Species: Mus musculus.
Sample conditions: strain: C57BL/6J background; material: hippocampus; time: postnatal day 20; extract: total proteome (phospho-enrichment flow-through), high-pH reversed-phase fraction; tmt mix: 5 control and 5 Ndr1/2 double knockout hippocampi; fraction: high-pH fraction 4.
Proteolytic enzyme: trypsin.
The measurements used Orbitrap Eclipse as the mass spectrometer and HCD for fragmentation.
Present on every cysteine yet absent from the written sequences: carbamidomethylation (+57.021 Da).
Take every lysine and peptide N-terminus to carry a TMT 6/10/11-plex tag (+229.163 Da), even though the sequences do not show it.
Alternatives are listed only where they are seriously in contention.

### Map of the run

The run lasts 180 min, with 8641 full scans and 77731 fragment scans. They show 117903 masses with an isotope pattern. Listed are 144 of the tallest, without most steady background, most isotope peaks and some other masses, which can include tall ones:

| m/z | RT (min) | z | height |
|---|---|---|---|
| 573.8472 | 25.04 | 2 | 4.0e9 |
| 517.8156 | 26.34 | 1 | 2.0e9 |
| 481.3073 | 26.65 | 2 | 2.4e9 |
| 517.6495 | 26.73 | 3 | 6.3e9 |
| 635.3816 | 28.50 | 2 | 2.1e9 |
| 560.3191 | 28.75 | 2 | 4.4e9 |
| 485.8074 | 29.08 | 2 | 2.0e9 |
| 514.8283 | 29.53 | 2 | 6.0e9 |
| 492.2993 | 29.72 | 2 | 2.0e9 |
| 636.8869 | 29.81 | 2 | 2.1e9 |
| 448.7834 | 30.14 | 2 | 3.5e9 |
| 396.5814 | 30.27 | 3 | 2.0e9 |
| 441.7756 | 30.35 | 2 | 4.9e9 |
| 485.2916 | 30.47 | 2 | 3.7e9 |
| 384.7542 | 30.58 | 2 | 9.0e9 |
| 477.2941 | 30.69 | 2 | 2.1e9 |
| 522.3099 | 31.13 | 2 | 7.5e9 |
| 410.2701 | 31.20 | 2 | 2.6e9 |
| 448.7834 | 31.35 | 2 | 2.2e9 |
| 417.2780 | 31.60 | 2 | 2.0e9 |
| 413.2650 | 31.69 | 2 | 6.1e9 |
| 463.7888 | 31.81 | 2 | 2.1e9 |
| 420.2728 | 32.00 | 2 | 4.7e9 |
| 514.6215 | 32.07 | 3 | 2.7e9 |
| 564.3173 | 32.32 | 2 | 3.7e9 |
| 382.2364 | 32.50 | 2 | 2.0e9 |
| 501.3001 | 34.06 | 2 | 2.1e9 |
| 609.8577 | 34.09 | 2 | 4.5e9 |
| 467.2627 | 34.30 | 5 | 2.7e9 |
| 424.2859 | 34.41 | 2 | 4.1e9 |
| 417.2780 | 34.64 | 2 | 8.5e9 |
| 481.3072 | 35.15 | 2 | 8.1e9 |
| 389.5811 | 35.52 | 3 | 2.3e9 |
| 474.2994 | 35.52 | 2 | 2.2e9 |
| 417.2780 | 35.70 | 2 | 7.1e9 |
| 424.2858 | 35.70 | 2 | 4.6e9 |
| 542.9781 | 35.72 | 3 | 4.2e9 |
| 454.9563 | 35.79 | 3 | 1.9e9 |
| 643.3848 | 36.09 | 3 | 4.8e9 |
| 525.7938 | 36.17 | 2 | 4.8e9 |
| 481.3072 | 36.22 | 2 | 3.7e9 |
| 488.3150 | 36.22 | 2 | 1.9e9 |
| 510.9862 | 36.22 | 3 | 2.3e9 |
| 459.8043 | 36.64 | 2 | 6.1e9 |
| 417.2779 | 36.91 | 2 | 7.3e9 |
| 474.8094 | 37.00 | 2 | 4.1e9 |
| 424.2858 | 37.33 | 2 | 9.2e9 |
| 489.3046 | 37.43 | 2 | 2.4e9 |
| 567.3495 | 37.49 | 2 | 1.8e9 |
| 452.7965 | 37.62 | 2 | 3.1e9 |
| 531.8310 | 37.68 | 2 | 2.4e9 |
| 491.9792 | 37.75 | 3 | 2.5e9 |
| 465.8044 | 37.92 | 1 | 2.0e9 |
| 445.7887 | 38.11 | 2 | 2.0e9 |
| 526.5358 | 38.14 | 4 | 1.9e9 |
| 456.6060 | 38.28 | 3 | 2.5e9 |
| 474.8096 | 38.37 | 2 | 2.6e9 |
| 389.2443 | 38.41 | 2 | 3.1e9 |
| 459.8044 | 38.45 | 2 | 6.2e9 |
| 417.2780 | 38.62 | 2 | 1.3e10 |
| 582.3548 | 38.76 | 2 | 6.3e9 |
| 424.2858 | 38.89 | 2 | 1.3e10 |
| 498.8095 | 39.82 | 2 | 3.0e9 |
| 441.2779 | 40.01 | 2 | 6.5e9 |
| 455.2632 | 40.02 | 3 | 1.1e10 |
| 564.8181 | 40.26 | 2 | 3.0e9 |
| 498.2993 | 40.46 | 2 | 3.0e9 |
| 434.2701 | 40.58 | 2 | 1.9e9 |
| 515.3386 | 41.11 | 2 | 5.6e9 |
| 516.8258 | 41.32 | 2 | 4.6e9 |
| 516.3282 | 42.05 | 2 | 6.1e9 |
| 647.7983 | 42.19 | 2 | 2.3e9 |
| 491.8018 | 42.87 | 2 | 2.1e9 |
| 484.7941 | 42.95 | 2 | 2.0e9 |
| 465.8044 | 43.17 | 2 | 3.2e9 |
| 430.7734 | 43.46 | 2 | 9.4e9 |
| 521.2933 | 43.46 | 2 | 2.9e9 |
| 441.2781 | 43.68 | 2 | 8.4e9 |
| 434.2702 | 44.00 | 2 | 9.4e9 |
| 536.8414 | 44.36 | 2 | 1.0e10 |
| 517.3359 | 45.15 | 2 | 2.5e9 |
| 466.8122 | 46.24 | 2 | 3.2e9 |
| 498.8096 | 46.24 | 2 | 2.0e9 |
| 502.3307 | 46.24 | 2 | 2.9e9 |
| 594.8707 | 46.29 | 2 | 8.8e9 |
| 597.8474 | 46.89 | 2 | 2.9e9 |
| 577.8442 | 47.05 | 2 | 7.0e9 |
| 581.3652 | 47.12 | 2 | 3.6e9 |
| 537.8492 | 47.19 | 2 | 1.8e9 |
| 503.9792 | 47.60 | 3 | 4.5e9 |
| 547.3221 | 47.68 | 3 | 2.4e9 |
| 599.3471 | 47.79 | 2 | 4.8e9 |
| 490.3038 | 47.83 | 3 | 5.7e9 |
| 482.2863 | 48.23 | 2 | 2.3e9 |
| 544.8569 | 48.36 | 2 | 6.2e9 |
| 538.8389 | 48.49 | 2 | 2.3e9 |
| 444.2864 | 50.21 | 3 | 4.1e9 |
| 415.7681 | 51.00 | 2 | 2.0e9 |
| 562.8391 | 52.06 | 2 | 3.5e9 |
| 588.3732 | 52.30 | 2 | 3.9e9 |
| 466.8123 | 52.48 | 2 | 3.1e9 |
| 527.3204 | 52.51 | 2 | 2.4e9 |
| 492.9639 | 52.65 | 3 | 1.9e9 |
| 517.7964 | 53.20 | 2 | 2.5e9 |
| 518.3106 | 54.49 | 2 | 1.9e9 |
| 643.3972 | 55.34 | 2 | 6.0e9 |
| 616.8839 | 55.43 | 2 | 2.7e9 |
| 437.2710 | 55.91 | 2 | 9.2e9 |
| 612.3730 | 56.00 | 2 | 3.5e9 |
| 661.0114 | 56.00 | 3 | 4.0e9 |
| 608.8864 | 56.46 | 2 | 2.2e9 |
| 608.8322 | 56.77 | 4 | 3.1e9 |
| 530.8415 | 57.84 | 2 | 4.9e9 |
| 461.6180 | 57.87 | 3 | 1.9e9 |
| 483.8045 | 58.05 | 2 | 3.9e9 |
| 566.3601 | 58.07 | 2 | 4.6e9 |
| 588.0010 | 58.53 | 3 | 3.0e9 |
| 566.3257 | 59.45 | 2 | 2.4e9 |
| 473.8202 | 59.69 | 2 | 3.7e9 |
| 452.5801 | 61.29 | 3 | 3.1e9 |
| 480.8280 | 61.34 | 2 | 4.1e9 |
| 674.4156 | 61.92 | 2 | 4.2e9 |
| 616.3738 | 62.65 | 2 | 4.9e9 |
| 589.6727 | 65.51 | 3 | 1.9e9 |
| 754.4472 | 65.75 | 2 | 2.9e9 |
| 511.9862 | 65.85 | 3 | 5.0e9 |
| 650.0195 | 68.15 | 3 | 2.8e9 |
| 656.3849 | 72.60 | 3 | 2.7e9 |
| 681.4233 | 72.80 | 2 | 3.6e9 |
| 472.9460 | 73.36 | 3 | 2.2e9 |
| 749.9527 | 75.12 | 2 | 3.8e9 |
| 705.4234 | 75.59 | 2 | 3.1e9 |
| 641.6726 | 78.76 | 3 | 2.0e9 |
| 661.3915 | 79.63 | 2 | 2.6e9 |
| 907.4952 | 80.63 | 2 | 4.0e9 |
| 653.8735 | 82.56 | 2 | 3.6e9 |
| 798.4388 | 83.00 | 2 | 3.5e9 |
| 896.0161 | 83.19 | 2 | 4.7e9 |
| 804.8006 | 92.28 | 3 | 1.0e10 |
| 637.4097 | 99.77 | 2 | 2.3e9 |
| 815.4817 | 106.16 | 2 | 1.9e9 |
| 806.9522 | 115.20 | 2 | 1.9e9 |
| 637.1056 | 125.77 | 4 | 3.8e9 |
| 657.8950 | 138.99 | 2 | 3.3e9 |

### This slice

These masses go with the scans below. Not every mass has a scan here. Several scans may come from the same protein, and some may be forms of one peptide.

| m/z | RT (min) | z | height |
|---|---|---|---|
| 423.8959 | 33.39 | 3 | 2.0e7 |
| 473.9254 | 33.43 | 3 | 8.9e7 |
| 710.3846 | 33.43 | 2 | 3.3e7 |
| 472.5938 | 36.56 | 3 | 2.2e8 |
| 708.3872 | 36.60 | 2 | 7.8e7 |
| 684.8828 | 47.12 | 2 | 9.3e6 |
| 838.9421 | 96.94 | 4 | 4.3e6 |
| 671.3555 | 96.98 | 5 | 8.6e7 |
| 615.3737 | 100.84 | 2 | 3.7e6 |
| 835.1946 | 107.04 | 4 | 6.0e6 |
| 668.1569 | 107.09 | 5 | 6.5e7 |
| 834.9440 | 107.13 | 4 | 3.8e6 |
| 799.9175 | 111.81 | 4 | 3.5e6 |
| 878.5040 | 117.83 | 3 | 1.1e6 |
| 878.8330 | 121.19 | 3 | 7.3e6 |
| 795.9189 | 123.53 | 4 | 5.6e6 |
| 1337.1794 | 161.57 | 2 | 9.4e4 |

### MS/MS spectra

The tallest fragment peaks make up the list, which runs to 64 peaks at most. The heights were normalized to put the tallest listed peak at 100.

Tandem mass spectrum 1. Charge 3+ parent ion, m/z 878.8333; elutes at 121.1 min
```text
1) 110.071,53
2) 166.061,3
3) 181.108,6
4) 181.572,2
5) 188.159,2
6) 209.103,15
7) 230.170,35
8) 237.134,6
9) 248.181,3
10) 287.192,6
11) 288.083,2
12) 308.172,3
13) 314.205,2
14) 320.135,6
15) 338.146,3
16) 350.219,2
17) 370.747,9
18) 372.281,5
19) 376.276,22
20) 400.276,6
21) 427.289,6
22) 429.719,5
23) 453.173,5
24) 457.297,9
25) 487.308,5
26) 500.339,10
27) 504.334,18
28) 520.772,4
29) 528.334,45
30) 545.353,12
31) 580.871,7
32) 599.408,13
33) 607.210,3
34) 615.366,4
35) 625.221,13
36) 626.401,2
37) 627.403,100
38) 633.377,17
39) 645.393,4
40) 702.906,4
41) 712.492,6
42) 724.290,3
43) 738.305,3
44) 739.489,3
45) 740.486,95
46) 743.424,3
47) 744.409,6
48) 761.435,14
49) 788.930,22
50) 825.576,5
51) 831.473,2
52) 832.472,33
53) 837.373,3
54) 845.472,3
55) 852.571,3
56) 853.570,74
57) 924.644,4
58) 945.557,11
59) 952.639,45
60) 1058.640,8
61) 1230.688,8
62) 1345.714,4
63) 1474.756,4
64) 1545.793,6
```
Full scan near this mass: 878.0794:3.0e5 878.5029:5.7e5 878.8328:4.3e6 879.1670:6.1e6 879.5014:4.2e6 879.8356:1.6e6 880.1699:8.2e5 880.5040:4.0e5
What each peak is: 376.28 [y1 +K], 504.33 [y2 +Q], 633.38 [y3 +E], 761.44 [y4 +Q], 832.47 [y5 +A], 945.56 [y6 +I], 1058.64 [y7 +L], 1230.69 [y9 +GD], 1345.71 [y10 +N(deam)], 1474.76 [y11 +E], 1545.79 [y12 +A], 287.19 [b1 +G], 400.28 [b2 +L], 457.30 [b3 +G], 528.33 [b4 +A], 627.40 [b5 +V], 740.49 [b6 +I], 853.57 [b7 +L], 952.64 [b8 +V], 545.35 [b9++ +H], 580.87 [b10++ +A], 645.39 [b11++ +E], 702.91 [b12++ +N(deam)], 788.93 [b14++ +GD], 845.47 [b15++ +L], 487.31 [y2-NH3], 615.37 [y3-H2O], 743.42 [y4-H2O], 744.41 [y4-NH3], 372.28 [a2], 500.34 [a4], 599.41 [a5], 712.49 [a6], 825.58 [a7], 924.64 [a8], 181.11 [int HA-CO], 209.10 [int HA], 237.13 [int VH], 288.08 [int N(deam)GD], 308.17 [int VHA], 320.14 [int HAE-H2O], 338.15 [int HAE], 350.22 [int LVH], 453.17 [int HAEN(deam)], 110.07 [Imm-H], 230.17 [tag ion]
Candidate sequences:
1) GLGAVILVHAEN(deam)GDLIAQEQK: 99%
Source protein: Dihydropyrimidinase-related protein 1 (Crmp1, P97427)

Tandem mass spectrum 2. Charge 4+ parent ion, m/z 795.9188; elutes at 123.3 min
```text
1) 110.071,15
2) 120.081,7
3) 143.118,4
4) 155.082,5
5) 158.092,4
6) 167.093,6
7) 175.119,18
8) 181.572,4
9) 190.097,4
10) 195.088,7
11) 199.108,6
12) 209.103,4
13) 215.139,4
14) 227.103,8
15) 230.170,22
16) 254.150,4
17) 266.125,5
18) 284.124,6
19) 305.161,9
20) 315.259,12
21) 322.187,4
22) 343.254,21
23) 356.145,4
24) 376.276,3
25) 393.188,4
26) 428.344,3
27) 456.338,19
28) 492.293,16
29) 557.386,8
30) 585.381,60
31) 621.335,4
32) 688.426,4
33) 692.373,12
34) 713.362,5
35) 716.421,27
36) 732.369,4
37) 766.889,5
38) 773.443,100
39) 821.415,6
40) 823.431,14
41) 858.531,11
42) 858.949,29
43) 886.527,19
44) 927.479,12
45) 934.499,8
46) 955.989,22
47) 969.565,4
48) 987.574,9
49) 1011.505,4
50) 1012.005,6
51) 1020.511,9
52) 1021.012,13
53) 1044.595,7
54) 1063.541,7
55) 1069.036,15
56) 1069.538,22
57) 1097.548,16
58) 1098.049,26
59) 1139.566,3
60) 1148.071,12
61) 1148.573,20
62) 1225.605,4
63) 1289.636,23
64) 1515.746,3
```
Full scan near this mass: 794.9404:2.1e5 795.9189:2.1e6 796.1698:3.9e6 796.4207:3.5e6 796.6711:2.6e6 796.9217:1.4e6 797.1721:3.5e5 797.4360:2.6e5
What each peak is: 175.12 [y1 +R], 322.19 [y2 +F], 492.29 [y4 +AV], 621.34 [y5 +E], 692.37 [y6 +A], 821.42 [y7 +E], 934.50 [y8 +L], 1063.54 [y9 +E], 1289.64 [y11 +PE], 766.89 [y13++ +SR], 823.43 [y14++ +L], 858.95 [y15++ +A], 927.48 [y16++ +H], 955.99 [y17++ +G], 1020.51 [y18++ +E], 1069.04 [y19++ +P], 1097.55 [y20++ +G], 1148.07 [y21++ +T], 343.25 [b1 +I], 456.34 [b2 +L], 585.38 [b3 +E], 716.42 [b4 +M], 773.44 [b5 +G], 886.53 [b6 +I], 987.57 [b7 +T], 1044.60 [b8 +G], 158.09 [y1-NH3], 305.16 [y2-NH3], 1515.75 [y13-NH3], 1011.51 [y18-H2O++], 1012.01 [y18-NH3++], 1139.57 [y21-NH3++], 969.57 [b7-H2O], 315.26 [a1], 428.34 [a2], 557.39 [a3], 688.43 [a4], 858.53 [a6], 155.08 [int GP], 167.09 [int GH-CO], 195.09 [int GH], 199.11 [int PE-CO], 209.10 [int HA], 215.14 [int IT], 227.10 [int PE], 266.13 [int GHA], 284.12 [int GPE], 356.15 [int PEE], 110.07 [Imm-H], 120.08 [Imm-F], 230.17 [tag ion], 1021.01 [y18++ iso1], 1069.54 [y19++ iso1], 1098.05 [y20++ iso1], 1148.57 [y21++ iso1]
Candidate sequences:
1) ILEMGITGPEGHALSRPEELEAEAVFR: 99%
Source protein: Dihydropyrimidinase-related protein 1 (Crmp1, P97427)

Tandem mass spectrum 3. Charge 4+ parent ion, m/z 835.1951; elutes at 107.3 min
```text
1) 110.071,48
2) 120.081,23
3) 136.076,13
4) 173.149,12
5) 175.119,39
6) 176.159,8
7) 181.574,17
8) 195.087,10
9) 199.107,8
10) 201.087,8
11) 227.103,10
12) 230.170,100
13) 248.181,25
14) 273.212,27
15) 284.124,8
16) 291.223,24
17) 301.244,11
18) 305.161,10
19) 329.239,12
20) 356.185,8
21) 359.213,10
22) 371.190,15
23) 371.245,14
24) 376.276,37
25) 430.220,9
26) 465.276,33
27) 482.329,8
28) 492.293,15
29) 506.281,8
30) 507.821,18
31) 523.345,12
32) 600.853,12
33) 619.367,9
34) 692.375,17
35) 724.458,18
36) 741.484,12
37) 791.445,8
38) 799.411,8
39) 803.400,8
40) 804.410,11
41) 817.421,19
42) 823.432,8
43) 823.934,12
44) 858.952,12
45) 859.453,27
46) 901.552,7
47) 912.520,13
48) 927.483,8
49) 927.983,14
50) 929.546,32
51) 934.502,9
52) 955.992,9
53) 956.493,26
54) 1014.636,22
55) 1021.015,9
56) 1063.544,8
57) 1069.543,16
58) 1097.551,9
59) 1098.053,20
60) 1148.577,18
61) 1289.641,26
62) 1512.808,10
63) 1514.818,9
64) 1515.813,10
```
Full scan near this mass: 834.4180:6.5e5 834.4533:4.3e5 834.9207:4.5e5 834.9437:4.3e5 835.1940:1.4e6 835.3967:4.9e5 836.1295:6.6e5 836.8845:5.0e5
What each peak is: 175.12 [y1 +R], 492.29 [y4 +AVF], 692.38 [y6 +AE], 934.50 [y8 +LE], 1063.54 [y9 +E], 1289.64 [y11 +PE], 823.43 [y14++ +LSR], 858.95 [y15++ +A], 927.48 [y16++ +H], 955.99 [y17++ +G], 1097.55 [y20++ +GPE], 741.48 [b4], 371.25 [b4++], 929.55 [b6 +MG], 465.28 [b6++], 600.85 [b9++ +ITG], 305.16 [y2-NH3], 482.33 [b2-NH3], 724.46 [b4-NH3], 912.52 [b6-NH3], 901.55 [a6], 284.12 [int GPE], 110.07 [Imm-H], 120.08 [Imm-F], 230.17 [tag ion], 823.93 [y14++ iso1], 859.45 [y15++ iso1], 927.98 [y16++ iso1], 956.49 [y17++ iso1], 1098.05 [y20++ iso1]
Candidate sequences:
1) RILEMGITGPEGHALSRPEELEAEAVFR picked at isotope +1: 99%
Source protein: Dihydropyrimidinase-related protein 1 (Crmp1, P97427)

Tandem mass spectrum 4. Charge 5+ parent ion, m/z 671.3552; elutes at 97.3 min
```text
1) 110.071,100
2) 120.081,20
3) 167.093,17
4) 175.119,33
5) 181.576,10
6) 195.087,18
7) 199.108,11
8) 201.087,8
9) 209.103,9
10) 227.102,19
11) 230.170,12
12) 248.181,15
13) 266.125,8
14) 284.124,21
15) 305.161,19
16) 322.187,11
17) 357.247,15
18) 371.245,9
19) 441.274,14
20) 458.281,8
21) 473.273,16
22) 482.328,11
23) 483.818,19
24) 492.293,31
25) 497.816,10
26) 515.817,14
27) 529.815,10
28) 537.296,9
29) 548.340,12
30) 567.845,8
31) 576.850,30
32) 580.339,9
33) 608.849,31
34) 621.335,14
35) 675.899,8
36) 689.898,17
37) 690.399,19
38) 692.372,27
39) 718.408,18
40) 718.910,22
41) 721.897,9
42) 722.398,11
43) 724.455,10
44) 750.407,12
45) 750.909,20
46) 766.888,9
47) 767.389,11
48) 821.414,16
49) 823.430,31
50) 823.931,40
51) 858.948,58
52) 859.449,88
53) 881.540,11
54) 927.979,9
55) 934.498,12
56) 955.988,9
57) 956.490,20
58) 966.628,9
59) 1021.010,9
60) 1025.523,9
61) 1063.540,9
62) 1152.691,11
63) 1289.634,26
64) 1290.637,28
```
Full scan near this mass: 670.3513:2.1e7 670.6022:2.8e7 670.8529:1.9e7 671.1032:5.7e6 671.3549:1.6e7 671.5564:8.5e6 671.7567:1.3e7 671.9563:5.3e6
Relative to scan 2, this peptide measures about 172.09 Da heavier. The peaks in common include scan 2's y7, y8, y9, y11, y13++, y14++, y15++ and y17++.
What each peak is: 175.12 [y1 +R], 322.19 [y2 +F], 492.29 [y4 +AV], 621.34 [y5 +E], 692.37 [y6 +A], 821.41 [y7 +E], 934.50 [y8 +L], 1063.54 [y9 +E], 1289.63 [y11 +PE], 766.89 [y13++ +SR], 823.43 [y14++ +L], 858.95 [y15++ +A], 955.99 [y17++ +GH], 371.25 [b4++], 473.27 [b6++ +M(ox)G], 529.82 [b7++ +I], 580.34 [b8++ +T], 608.85 [b9++ +G], 721.90 [b11++ +PE], 750.41 [b12++ +G], 305.16 [y2-NH3], 482.33 [b2-NH3], 724.46 [b4-NH3], 881.54 [b6-CH4SO], 1152.69 [b9-CH4SO], 167.09 [int GH-CO], 195.09 [int GH], 199.11 [int PE-CO], 201.09 [int EA], 209.10 [int HA], 227.10 [int PE], 266.13 [int GHA], 284.12 [int GPE], 110.07 [Imm-H], 120.08 [Imm-F], 230.17 [tag ion], 722.40 [b11++ iso1], 750.91 [b12++ iso1], 767.39 [y13++ iso1], 823.93 [y14++ iso1], 859.45 [y15++ iso1], 956.49 [y17++ iso1], 1290.64 [y11 iso1]
Candidate sequences:
1) RILEM(ox)GITGPEGHALSRPEELEAEAVFR: 99%
Source protein: Dihydropyrimidinase-related protein 1 (Crmp1, P97427)

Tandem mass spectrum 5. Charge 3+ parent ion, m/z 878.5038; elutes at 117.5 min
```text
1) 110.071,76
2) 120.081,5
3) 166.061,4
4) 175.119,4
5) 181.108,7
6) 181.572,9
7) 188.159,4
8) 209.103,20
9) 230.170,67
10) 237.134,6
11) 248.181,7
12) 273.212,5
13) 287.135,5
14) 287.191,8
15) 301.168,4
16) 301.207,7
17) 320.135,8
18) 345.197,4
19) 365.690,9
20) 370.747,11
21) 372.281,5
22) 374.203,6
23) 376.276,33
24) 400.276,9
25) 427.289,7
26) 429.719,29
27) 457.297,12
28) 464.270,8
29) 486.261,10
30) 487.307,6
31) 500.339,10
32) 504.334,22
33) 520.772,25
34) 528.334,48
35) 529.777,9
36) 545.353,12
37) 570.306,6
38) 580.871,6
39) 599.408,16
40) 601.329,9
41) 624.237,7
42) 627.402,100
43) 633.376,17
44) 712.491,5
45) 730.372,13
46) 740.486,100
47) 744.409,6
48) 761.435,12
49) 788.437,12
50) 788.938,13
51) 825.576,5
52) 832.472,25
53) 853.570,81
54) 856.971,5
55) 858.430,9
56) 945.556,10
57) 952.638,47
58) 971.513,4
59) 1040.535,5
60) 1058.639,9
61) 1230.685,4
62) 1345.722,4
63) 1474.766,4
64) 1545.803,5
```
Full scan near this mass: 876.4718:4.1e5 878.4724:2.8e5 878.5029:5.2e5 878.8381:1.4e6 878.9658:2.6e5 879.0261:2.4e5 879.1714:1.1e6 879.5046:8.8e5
Compared with scan 1, the neutral mass is about 0.99 Da lighter. Recurring here: that scan's y1, y2, y3, y4, y5, y6, y7 and y9. Moved by the same mass, divided by the ion's charge: scan 1's b14++ to 788.44.
What each peak is: 376.28 [y1 +K], 504.33 [y2 +Q], 633.38 [y3 +E], 761.44 [y4 +Q], 832.47 [y5 +A], 945.56 [y6 +I], 1058.64 [y7 +L], 1230.69 [y9 +GD], 287.19 [b1 +G], 400.28 [b2 +L], 457.30 [b3 +G], 528.33 [b4 +A], 627.40 [b5 +V], 740.49 [b6 +I], 853.57 [b7 +L], 952.64 [b8 +V], 545.35 [b9++ +H], 580.87 [b10++ +A], 788.44 [b14++], 487.31 [y2-NH3], 744.41 [y4-NH3], 372.28 [a2], 500.34 [a4], 599.41 [a5], 712.49 [a6], 825.58 [a7], 181.11 [int HA-CO], 209.10 [int HA], 237.13 [int VH], 110.07 [Imm-H], 230.17 [tag ion], 788.94 [b14++ iso1]
Candidate sequences:
1) GLGAVILVHAENGDLIAQEQK: 99%
Source protein: Dihydropyrimidinase-related protein 1 (Crmp1, P97427)

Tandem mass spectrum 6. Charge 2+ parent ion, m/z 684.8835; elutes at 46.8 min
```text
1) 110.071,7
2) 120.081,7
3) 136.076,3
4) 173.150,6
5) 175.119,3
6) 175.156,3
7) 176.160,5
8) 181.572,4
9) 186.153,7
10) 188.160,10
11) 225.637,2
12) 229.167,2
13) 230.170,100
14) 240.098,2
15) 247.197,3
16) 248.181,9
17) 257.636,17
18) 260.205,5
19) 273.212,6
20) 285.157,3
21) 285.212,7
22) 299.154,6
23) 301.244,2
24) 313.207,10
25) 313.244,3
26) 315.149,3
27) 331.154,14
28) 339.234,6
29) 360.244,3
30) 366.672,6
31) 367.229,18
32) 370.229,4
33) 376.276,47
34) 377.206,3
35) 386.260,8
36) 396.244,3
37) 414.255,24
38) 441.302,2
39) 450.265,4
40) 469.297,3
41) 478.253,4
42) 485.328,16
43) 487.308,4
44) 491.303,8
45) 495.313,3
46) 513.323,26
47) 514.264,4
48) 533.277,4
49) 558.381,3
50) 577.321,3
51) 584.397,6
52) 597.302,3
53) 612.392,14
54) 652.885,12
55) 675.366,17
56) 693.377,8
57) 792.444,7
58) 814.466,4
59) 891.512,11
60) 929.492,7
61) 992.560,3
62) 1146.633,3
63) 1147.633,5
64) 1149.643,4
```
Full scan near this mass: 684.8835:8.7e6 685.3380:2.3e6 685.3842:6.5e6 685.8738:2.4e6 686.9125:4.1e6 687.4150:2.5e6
What each peak is: 376.28 [y1 +K], 491.30 [y2 +D], 693.38 [y3 +W(ox)], 792.44 [y4 +V], 891.51 [y5 +V], 992.56 [y6 +T], 377.21 [b1 +M(ox)], 478.25 [b2 +T], 577.32 [b3 +V], 675.37 [y3-H2O], 414.26 [b2-CH4SO], 513.32 [b3-CH4SO], 612.39 [b4-CH4SO], 814.47 [b5-CH4SO], 929.49 [b6-CH4SO], 652.89 [precursor-CH4SO++], 230.17 [tag ion]
Candidate sequences:
1) M(ox)TVVW(ox)DK: 90%
Source protein: Dihydropyrimidinase-related protein 1 (Crmp1, P97427)

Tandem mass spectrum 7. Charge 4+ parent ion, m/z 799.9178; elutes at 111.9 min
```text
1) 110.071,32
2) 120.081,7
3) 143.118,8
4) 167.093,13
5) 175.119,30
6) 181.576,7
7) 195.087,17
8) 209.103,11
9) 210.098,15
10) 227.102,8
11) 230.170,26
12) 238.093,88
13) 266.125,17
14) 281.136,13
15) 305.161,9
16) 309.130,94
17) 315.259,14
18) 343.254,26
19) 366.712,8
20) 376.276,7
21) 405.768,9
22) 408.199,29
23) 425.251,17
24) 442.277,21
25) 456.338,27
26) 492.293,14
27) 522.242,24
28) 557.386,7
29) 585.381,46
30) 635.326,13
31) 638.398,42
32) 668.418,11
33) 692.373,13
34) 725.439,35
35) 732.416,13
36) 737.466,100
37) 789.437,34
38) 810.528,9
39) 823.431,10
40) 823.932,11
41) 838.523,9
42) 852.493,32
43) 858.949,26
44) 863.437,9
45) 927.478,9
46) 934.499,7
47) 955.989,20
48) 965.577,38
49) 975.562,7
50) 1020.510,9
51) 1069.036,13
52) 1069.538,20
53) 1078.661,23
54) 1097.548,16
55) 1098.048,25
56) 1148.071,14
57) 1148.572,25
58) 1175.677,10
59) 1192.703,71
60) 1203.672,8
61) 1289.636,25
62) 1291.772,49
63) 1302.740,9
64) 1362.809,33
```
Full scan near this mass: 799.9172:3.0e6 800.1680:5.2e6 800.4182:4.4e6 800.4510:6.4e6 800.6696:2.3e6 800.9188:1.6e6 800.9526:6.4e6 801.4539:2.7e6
Relative to scan 2, this peptide measures about 16.00 Da heavier. The peaks in common include scan 2's y14++, y15++, y16++, y17++, y18++, y19++, y20++ and y21++. Moved by the same mass: scan 2's b4 to 732.42, b5 to 789.44.
What each peak is: 175.12 [y1 +R], 492.29 [y4 +AVF], 692.37 [y6 +AE], 934.50 [y8 +LE], 1289.64 [y11 +PEE], 823.43 [y14++ +LSR], 858.95 [y15++ +A], 927.48 [y16++ +H], 955.99 [y17++ +G], 1020.51 [y18++ +E], 1069.04 [y19++ +P], 1097.55 [y20++ +G], 1148.07 [y21++ +T], 343.25 [b1 +I], 456.34 [b2 +L], 585.38 [b3 +E], 732.42 [b4 +M(ox)], 789.44 [b5 +G], 305.16 [y2-NH3], 668.42 [b4-CH4SO], 725.44 [b5-CH4SO], 838.52 [b6-CH4SO], 315.26 [a1], 557.39 [a3], 266.13 [int GHA], 110.07 [Imm-H], 120.08 [Imm-F], 230.17 [tag ion], 823.93 [y14++ iso1], 1069.54 [y19++ iso1], 1098.05 [y20++ iso1], 1148.57 [y21++ iso1]
Candidate sequences:
1) ILEM(ox)GITGPEGHALSRPEELEAEAVFR: 99%
Source protein: Dihydropyrimidinase-related protein 1 (Crmp1, P97427)

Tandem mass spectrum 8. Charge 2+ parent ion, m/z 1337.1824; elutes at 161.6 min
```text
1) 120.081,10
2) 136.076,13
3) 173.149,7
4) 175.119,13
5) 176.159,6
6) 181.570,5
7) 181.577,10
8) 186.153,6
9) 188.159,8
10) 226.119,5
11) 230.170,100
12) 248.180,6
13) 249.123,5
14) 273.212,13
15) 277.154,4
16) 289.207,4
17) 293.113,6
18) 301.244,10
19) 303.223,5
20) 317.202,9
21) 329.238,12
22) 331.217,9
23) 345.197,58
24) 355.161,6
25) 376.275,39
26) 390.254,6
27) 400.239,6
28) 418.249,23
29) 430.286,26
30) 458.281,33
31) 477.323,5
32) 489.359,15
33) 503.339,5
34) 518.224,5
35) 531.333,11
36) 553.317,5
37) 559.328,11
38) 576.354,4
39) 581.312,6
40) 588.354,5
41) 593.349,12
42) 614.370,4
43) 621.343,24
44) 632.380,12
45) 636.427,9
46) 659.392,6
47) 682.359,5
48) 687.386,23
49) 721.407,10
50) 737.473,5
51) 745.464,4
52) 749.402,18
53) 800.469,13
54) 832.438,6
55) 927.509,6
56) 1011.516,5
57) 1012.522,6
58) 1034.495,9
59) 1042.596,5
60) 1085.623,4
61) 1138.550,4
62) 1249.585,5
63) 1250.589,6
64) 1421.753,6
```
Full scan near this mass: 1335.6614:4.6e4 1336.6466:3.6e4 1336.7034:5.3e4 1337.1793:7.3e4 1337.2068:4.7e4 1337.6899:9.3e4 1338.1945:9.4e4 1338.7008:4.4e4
What each peak is: 376.28 [y1 +K], 489.36 [y2 +L], 636.43 [y3 +F], 737.47 [y4 +T], 345.20 [b1 +D], 458.28 [b2 +L], 621.34 [b3 +Y], 749.40 [b4 +Q], 832.44 [b5-CH4SO], 1034.50 [b7-CH4SO], 1249.59 [b9-CH4SO], 317.20 [a1], 430.29 [a2], 593.35 [a3], 721.41 [a4], 120.08 [Imm-F], 136.08 [Imm-Y], 230.17 [tag ion], 1250.59 [b9-CH4SO iso1]
Candidate sequences:
1) DLYQM(ox)SDSQLYEAFTFLK: 90%
Source protein: Dihydropyrimidinase-related protein 1 (Crmp1, P97427)

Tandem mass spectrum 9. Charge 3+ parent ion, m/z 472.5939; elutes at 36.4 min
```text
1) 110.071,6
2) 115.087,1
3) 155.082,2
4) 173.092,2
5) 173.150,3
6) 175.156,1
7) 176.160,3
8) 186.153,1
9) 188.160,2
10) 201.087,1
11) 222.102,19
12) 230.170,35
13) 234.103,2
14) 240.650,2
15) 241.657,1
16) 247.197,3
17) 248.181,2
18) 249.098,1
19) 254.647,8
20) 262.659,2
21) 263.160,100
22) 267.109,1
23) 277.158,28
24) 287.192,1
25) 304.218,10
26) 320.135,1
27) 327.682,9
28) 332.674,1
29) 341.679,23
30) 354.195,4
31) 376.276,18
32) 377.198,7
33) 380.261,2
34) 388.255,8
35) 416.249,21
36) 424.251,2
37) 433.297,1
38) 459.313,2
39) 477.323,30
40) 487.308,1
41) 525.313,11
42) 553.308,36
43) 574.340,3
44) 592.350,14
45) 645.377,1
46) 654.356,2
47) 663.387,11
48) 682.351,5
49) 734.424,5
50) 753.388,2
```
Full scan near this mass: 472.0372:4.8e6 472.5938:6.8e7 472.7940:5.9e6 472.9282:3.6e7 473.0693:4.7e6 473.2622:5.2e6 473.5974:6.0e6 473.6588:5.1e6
What each peak is: 376.28 [y1 +K], 477.32 [y2 +T], 592.35 [y3 +D], 663.39 [y4 +A], 734.42 [y5 +A], 416.25 [b1 +W], 553.31 [b2 +H], 277.16 [b2++], 682.35 [b3 +E], 341.68 [b3++], 753.39 [b4 +A], 377.20 [b4++], 459.31 [y2-H2O], 574.34 [y3-H2O], 645.38 [y4-H2O], 332.67 [b3-H2O++], 388.26 [a1], 525.31 [a2], 654.36 [a3], 173.09 [int EA-CO], 201.09 [int EA], 249.10 [int HE-H2O], 267.11 [int HE], 110.07 [Imm-H], 230.17 [tag ion]
Candidate sequences:
1) WHEAADTK: 99%
Source protein: Dihydropyrimidinase-related protein 1 (Crmp1, P97427)

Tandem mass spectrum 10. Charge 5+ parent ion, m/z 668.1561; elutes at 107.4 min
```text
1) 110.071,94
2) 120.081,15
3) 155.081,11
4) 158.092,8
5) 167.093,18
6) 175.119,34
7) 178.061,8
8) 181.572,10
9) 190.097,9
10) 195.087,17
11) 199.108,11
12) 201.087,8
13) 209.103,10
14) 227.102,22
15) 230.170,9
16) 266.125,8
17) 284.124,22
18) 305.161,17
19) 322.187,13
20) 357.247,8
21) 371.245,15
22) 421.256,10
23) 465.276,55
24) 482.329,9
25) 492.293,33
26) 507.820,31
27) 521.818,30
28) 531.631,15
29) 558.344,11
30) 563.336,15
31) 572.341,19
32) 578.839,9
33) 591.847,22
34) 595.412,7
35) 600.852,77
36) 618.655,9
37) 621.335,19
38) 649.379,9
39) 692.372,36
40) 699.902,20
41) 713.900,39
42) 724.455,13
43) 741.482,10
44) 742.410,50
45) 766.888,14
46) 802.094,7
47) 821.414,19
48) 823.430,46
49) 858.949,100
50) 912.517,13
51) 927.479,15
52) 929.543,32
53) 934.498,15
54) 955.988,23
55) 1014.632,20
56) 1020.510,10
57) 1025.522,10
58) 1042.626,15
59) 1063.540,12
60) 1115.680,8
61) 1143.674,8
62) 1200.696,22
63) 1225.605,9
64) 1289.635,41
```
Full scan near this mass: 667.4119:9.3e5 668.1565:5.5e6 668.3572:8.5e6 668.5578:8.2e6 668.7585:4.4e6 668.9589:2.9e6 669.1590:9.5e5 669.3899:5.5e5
Against scan 4, this peptide measures about 16.00 Da lighter. The peaks in common include that scan's y7, y8, y9, y11, y13++, y14++, y15++ and y17++. Shifted by that mass, divided by the ion's charge: scan 4's b6++ to 465.28, b7++ to 521.82, b8++ to 572.34, b9++ to 600.85, b11++ to 713.90.
What each peak is: 175.12 [y1 +R], 322.19 [y2 +F], 421.26 [y3 +V], 492.29 [y4 +A], 621.34 [y5 +E], 692.37 [y6 +A], 821.41 [y7 +E], 934.50 [y8 +L], 1063.54 [y9 +E], 1289.64 [y11 +PE], 766.89 [y13++ +SR], 823.43 [y14++ +L], 858.95 [y15++ +A], 927.48 [y16++ +H], 618.66 [y16+++], 955.99 [y17++ +G], 1020.51 [y18++ +E], 741.48 [b4], 371.25 [b4++], 929.54 [b6 +MG], 465.28 [b6++], 1042.63 [b7 +I], 521.82 [b7++], 1143.67 [b8 +T], 572.34 [b8++], 1200.70 [b9 +G], 600.85 [b9++], 649.38 [b10++ +P], 713.90 [b11++ +E], 742.41 [b12++ +G], 158.09 [y1-NH3], 305.16 [y2-NH3], 482.33 [b2-NH3], 595.41 [b3-NH3], 724.46 [b4-NH3], 912.52 [b6-NH3], 563.34 [b8-H2O++], 591.85 [b9-H2O++], 1014.63 [a7], 1115.68 [a8], 155.08 [int GP], 167.09 [int GH-CO], 195.09 [int GH], 199.11 [int PE-CO], 201.09 [int EA], 209.10 [int HA], 227.10 [int PE], 266.13 [int GHA], 284.12 [int GPE], 110.07 [Imm-H], 120.08 [Imm-F], 230.17 [tag ion]
Candidate sequences:
1) RILEMGITGPEGHALSRPEELEAEAVFR: 99%
Source protein: Dihydropyrimidinase-related protein 1 (Crmp1, P97427)

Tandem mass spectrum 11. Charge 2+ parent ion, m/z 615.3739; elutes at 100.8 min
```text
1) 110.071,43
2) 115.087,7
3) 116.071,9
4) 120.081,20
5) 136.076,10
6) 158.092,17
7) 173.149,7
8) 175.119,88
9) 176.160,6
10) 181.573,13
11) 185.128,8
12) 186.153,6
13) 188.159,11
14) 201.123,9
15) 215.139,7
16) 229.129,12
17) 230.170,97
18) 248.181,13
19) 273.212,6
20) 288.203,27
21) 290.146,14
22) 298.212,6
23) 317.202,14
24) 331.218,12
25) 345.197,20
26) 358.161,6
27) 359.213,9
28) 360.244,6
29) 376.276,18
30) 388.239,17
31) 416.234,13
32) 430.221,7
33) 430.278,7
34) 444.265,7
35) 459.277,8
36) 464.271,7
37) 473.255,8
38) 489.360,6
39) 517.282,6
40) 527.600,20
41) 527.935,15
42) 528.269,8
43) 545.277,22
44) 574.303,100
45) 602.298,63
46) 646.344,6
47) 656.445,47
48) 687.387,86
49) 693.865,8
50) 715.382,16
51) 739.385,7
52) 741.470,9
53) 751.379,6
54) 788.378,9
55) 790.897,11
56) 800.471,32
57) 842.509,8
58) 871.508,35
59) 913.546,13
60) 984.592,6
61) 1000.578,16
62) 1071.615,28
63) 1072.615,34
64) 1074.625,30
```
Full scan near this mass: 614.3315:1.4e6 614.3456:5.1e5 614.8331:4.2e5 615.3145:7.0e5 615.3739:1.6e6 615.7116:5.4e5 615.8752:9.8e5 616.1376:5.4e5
What each peak is: 175.12 [y1 +R], 430.28 [y4 +ALA], 656.45 [y6 +II], 842.51 [y8 +AD], 913.55 [y9 +A], 317.20 [b1 +S], 388.24 [b2 +A], 459.28 [b3 +A], 574.30 [b4 +D], 687.39 [b5 +I], 800.47 [b6 +I], 871.51 [b7 +A], 984.59 [b8 +L], 158.09 [y1-NH3], 229.13 [y2-NH3], 360.24 [a2], 298.21 [int IIA], 230.17 [tag ion]
Candidate sequences:
1) SAADIIALAR: 99%
Source protein: Dihydropyrimidinase-related protein 1 (Crmp1, P97427)

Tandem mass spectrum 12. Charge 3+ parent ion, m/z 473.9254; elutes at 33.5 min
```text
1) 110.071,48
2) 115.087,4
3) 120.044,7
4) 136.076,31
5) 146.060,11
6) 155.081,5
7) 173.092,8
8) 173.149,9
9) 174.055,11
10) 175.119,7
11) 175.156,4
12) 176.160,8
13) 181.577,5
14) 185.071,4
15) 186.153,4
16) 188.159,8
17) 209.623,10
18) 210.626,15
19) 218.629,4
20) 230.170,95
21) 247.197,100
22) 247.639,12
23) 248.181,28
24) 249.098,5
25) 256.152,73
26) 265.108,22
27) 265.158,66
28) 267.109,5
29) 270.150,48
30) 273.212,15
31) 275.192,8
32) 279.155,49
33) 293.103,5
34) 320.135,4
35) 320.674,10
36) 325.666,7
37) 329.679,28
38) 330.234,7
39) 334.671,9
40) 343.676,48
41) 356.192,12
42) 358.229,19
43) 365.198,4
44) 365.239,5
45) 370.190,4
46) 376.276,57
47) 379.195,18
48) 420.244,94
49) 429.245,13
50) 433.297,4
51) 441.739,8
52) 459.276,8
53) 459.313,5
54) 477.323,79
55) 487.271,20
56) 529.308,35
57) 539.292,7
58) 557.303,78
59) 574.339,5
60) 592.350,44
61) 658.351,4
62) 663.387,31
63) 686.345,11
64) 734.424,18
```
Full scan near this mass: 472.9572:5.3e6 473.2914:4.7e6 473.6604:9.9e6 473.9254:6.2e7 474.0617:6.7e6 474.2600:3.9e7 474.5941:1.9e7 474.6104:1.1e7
Compared with scan 9, this peptide measures about 3.99 Da heavier. Recurring here: scan 9's y1, y2, y3, y4 and y5. Moved by the same mass, divided by the ion's charge: scan 9's b1 to 420.24, b2 to 557.30, b2++ to 279.16, b3 to 686.35, b3++ to 343.68.
What each peak is: 376.28 [y1 +K], 477.32 [y2 +T], 592.35 [y3 +D], 663.39 [y4 +A], 734.42 [y5 +A], 420.24 [b1 +W(kyn)], 557.30 [b2 +H], 279.16 [b2++], 686.35 [b3 +E], 343.68 [b3++], 379.20 [b4++ +A], 459.31 [y2-H2O], 574.34 [y3-H2O], 539.29 [b2-H2O], 270.15 [b2-H2O++], 334.67 [b3-H2O++], 370.19 [b4-H2O++], 529.31 [a2], 658.35 [a3], 249.10 [int HE-H2O], 267.11 [int HE], 110.07 [Imm-H], 230.17 [tag ion]
Candidate sequences:
1) W(kyn)HEAADTK: 90%
Source protein: Dihydropyrimidinase-related protein 1 (Crmp1, P97427)

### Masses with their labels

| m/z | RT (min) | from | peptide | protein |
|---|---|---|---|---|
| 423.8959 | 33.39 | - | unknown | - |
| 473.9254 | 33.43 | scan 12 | W(kyn)HEAADTK | Crmp1 |
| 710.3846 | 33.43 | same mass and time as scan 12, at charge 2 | W(kyn)HEAADTK | Crmp1 |
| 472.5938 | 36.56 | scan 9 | WHEAADTK | Crmp1 |
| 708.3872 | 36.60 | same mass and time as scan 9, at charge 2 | WHEAADTK | Crmp1 |
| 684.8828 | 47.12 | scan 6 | M(ox)TVVW(ox)DK | Crmp1 |
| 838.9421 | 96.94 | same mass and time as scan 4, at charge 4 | RILEM(ox)GITGPEGHALSRPEELEAEAVFR | Crmp1 |
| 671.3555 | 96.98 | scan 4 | RILEM(ox)GITGPEGHALSRPEELEAEAVFR | Crmp1 |
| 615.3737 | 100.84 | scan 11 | SAADIIALAR | Crmp1 |
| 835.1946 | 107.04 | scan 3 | RILEMGITGPEGHALSRPEELEAEAVFR picked at isotope +1 | Crmp1 |
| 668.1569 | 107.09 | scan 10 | RILEMGITGPEGHALSRPEELEAEAVFR | Crmp1 |
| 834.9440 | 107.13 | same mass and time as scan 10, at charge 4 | RILEMGITGPEGHALSRPEELEAEAVFR | Crmp1 |
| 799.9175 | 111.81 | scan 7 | ILEM(ox)GITGPEGHALSRPEELEAEAVFR | Crmp1 |
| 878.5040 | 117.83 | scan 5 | GLGAVILVHAENGDLIAQEQK | Crmp1 |
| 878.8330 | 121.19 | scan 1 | GLGAVILVHAEN(deam)GDLIAQEQK | Crmp1 |
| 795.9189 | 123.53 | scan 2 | ILEMGITGPEGHALSRPEELEAEAVFR | Crmp1 |
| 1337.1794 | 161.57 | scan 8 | DLYQM(ox)SDSQLYEAFTFLK | Crmp1 |

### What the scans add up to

- Scans 1, 2, 3, 4, 5, 6, 7, 8, 9, 10, 11 and 12: 7 peptides of Dihydropyrimidinase-related protein 1 (Crmp1, P97427). These scans cover residues 123-130, 172-238, 259-268 and 362-368 of its 572 residues.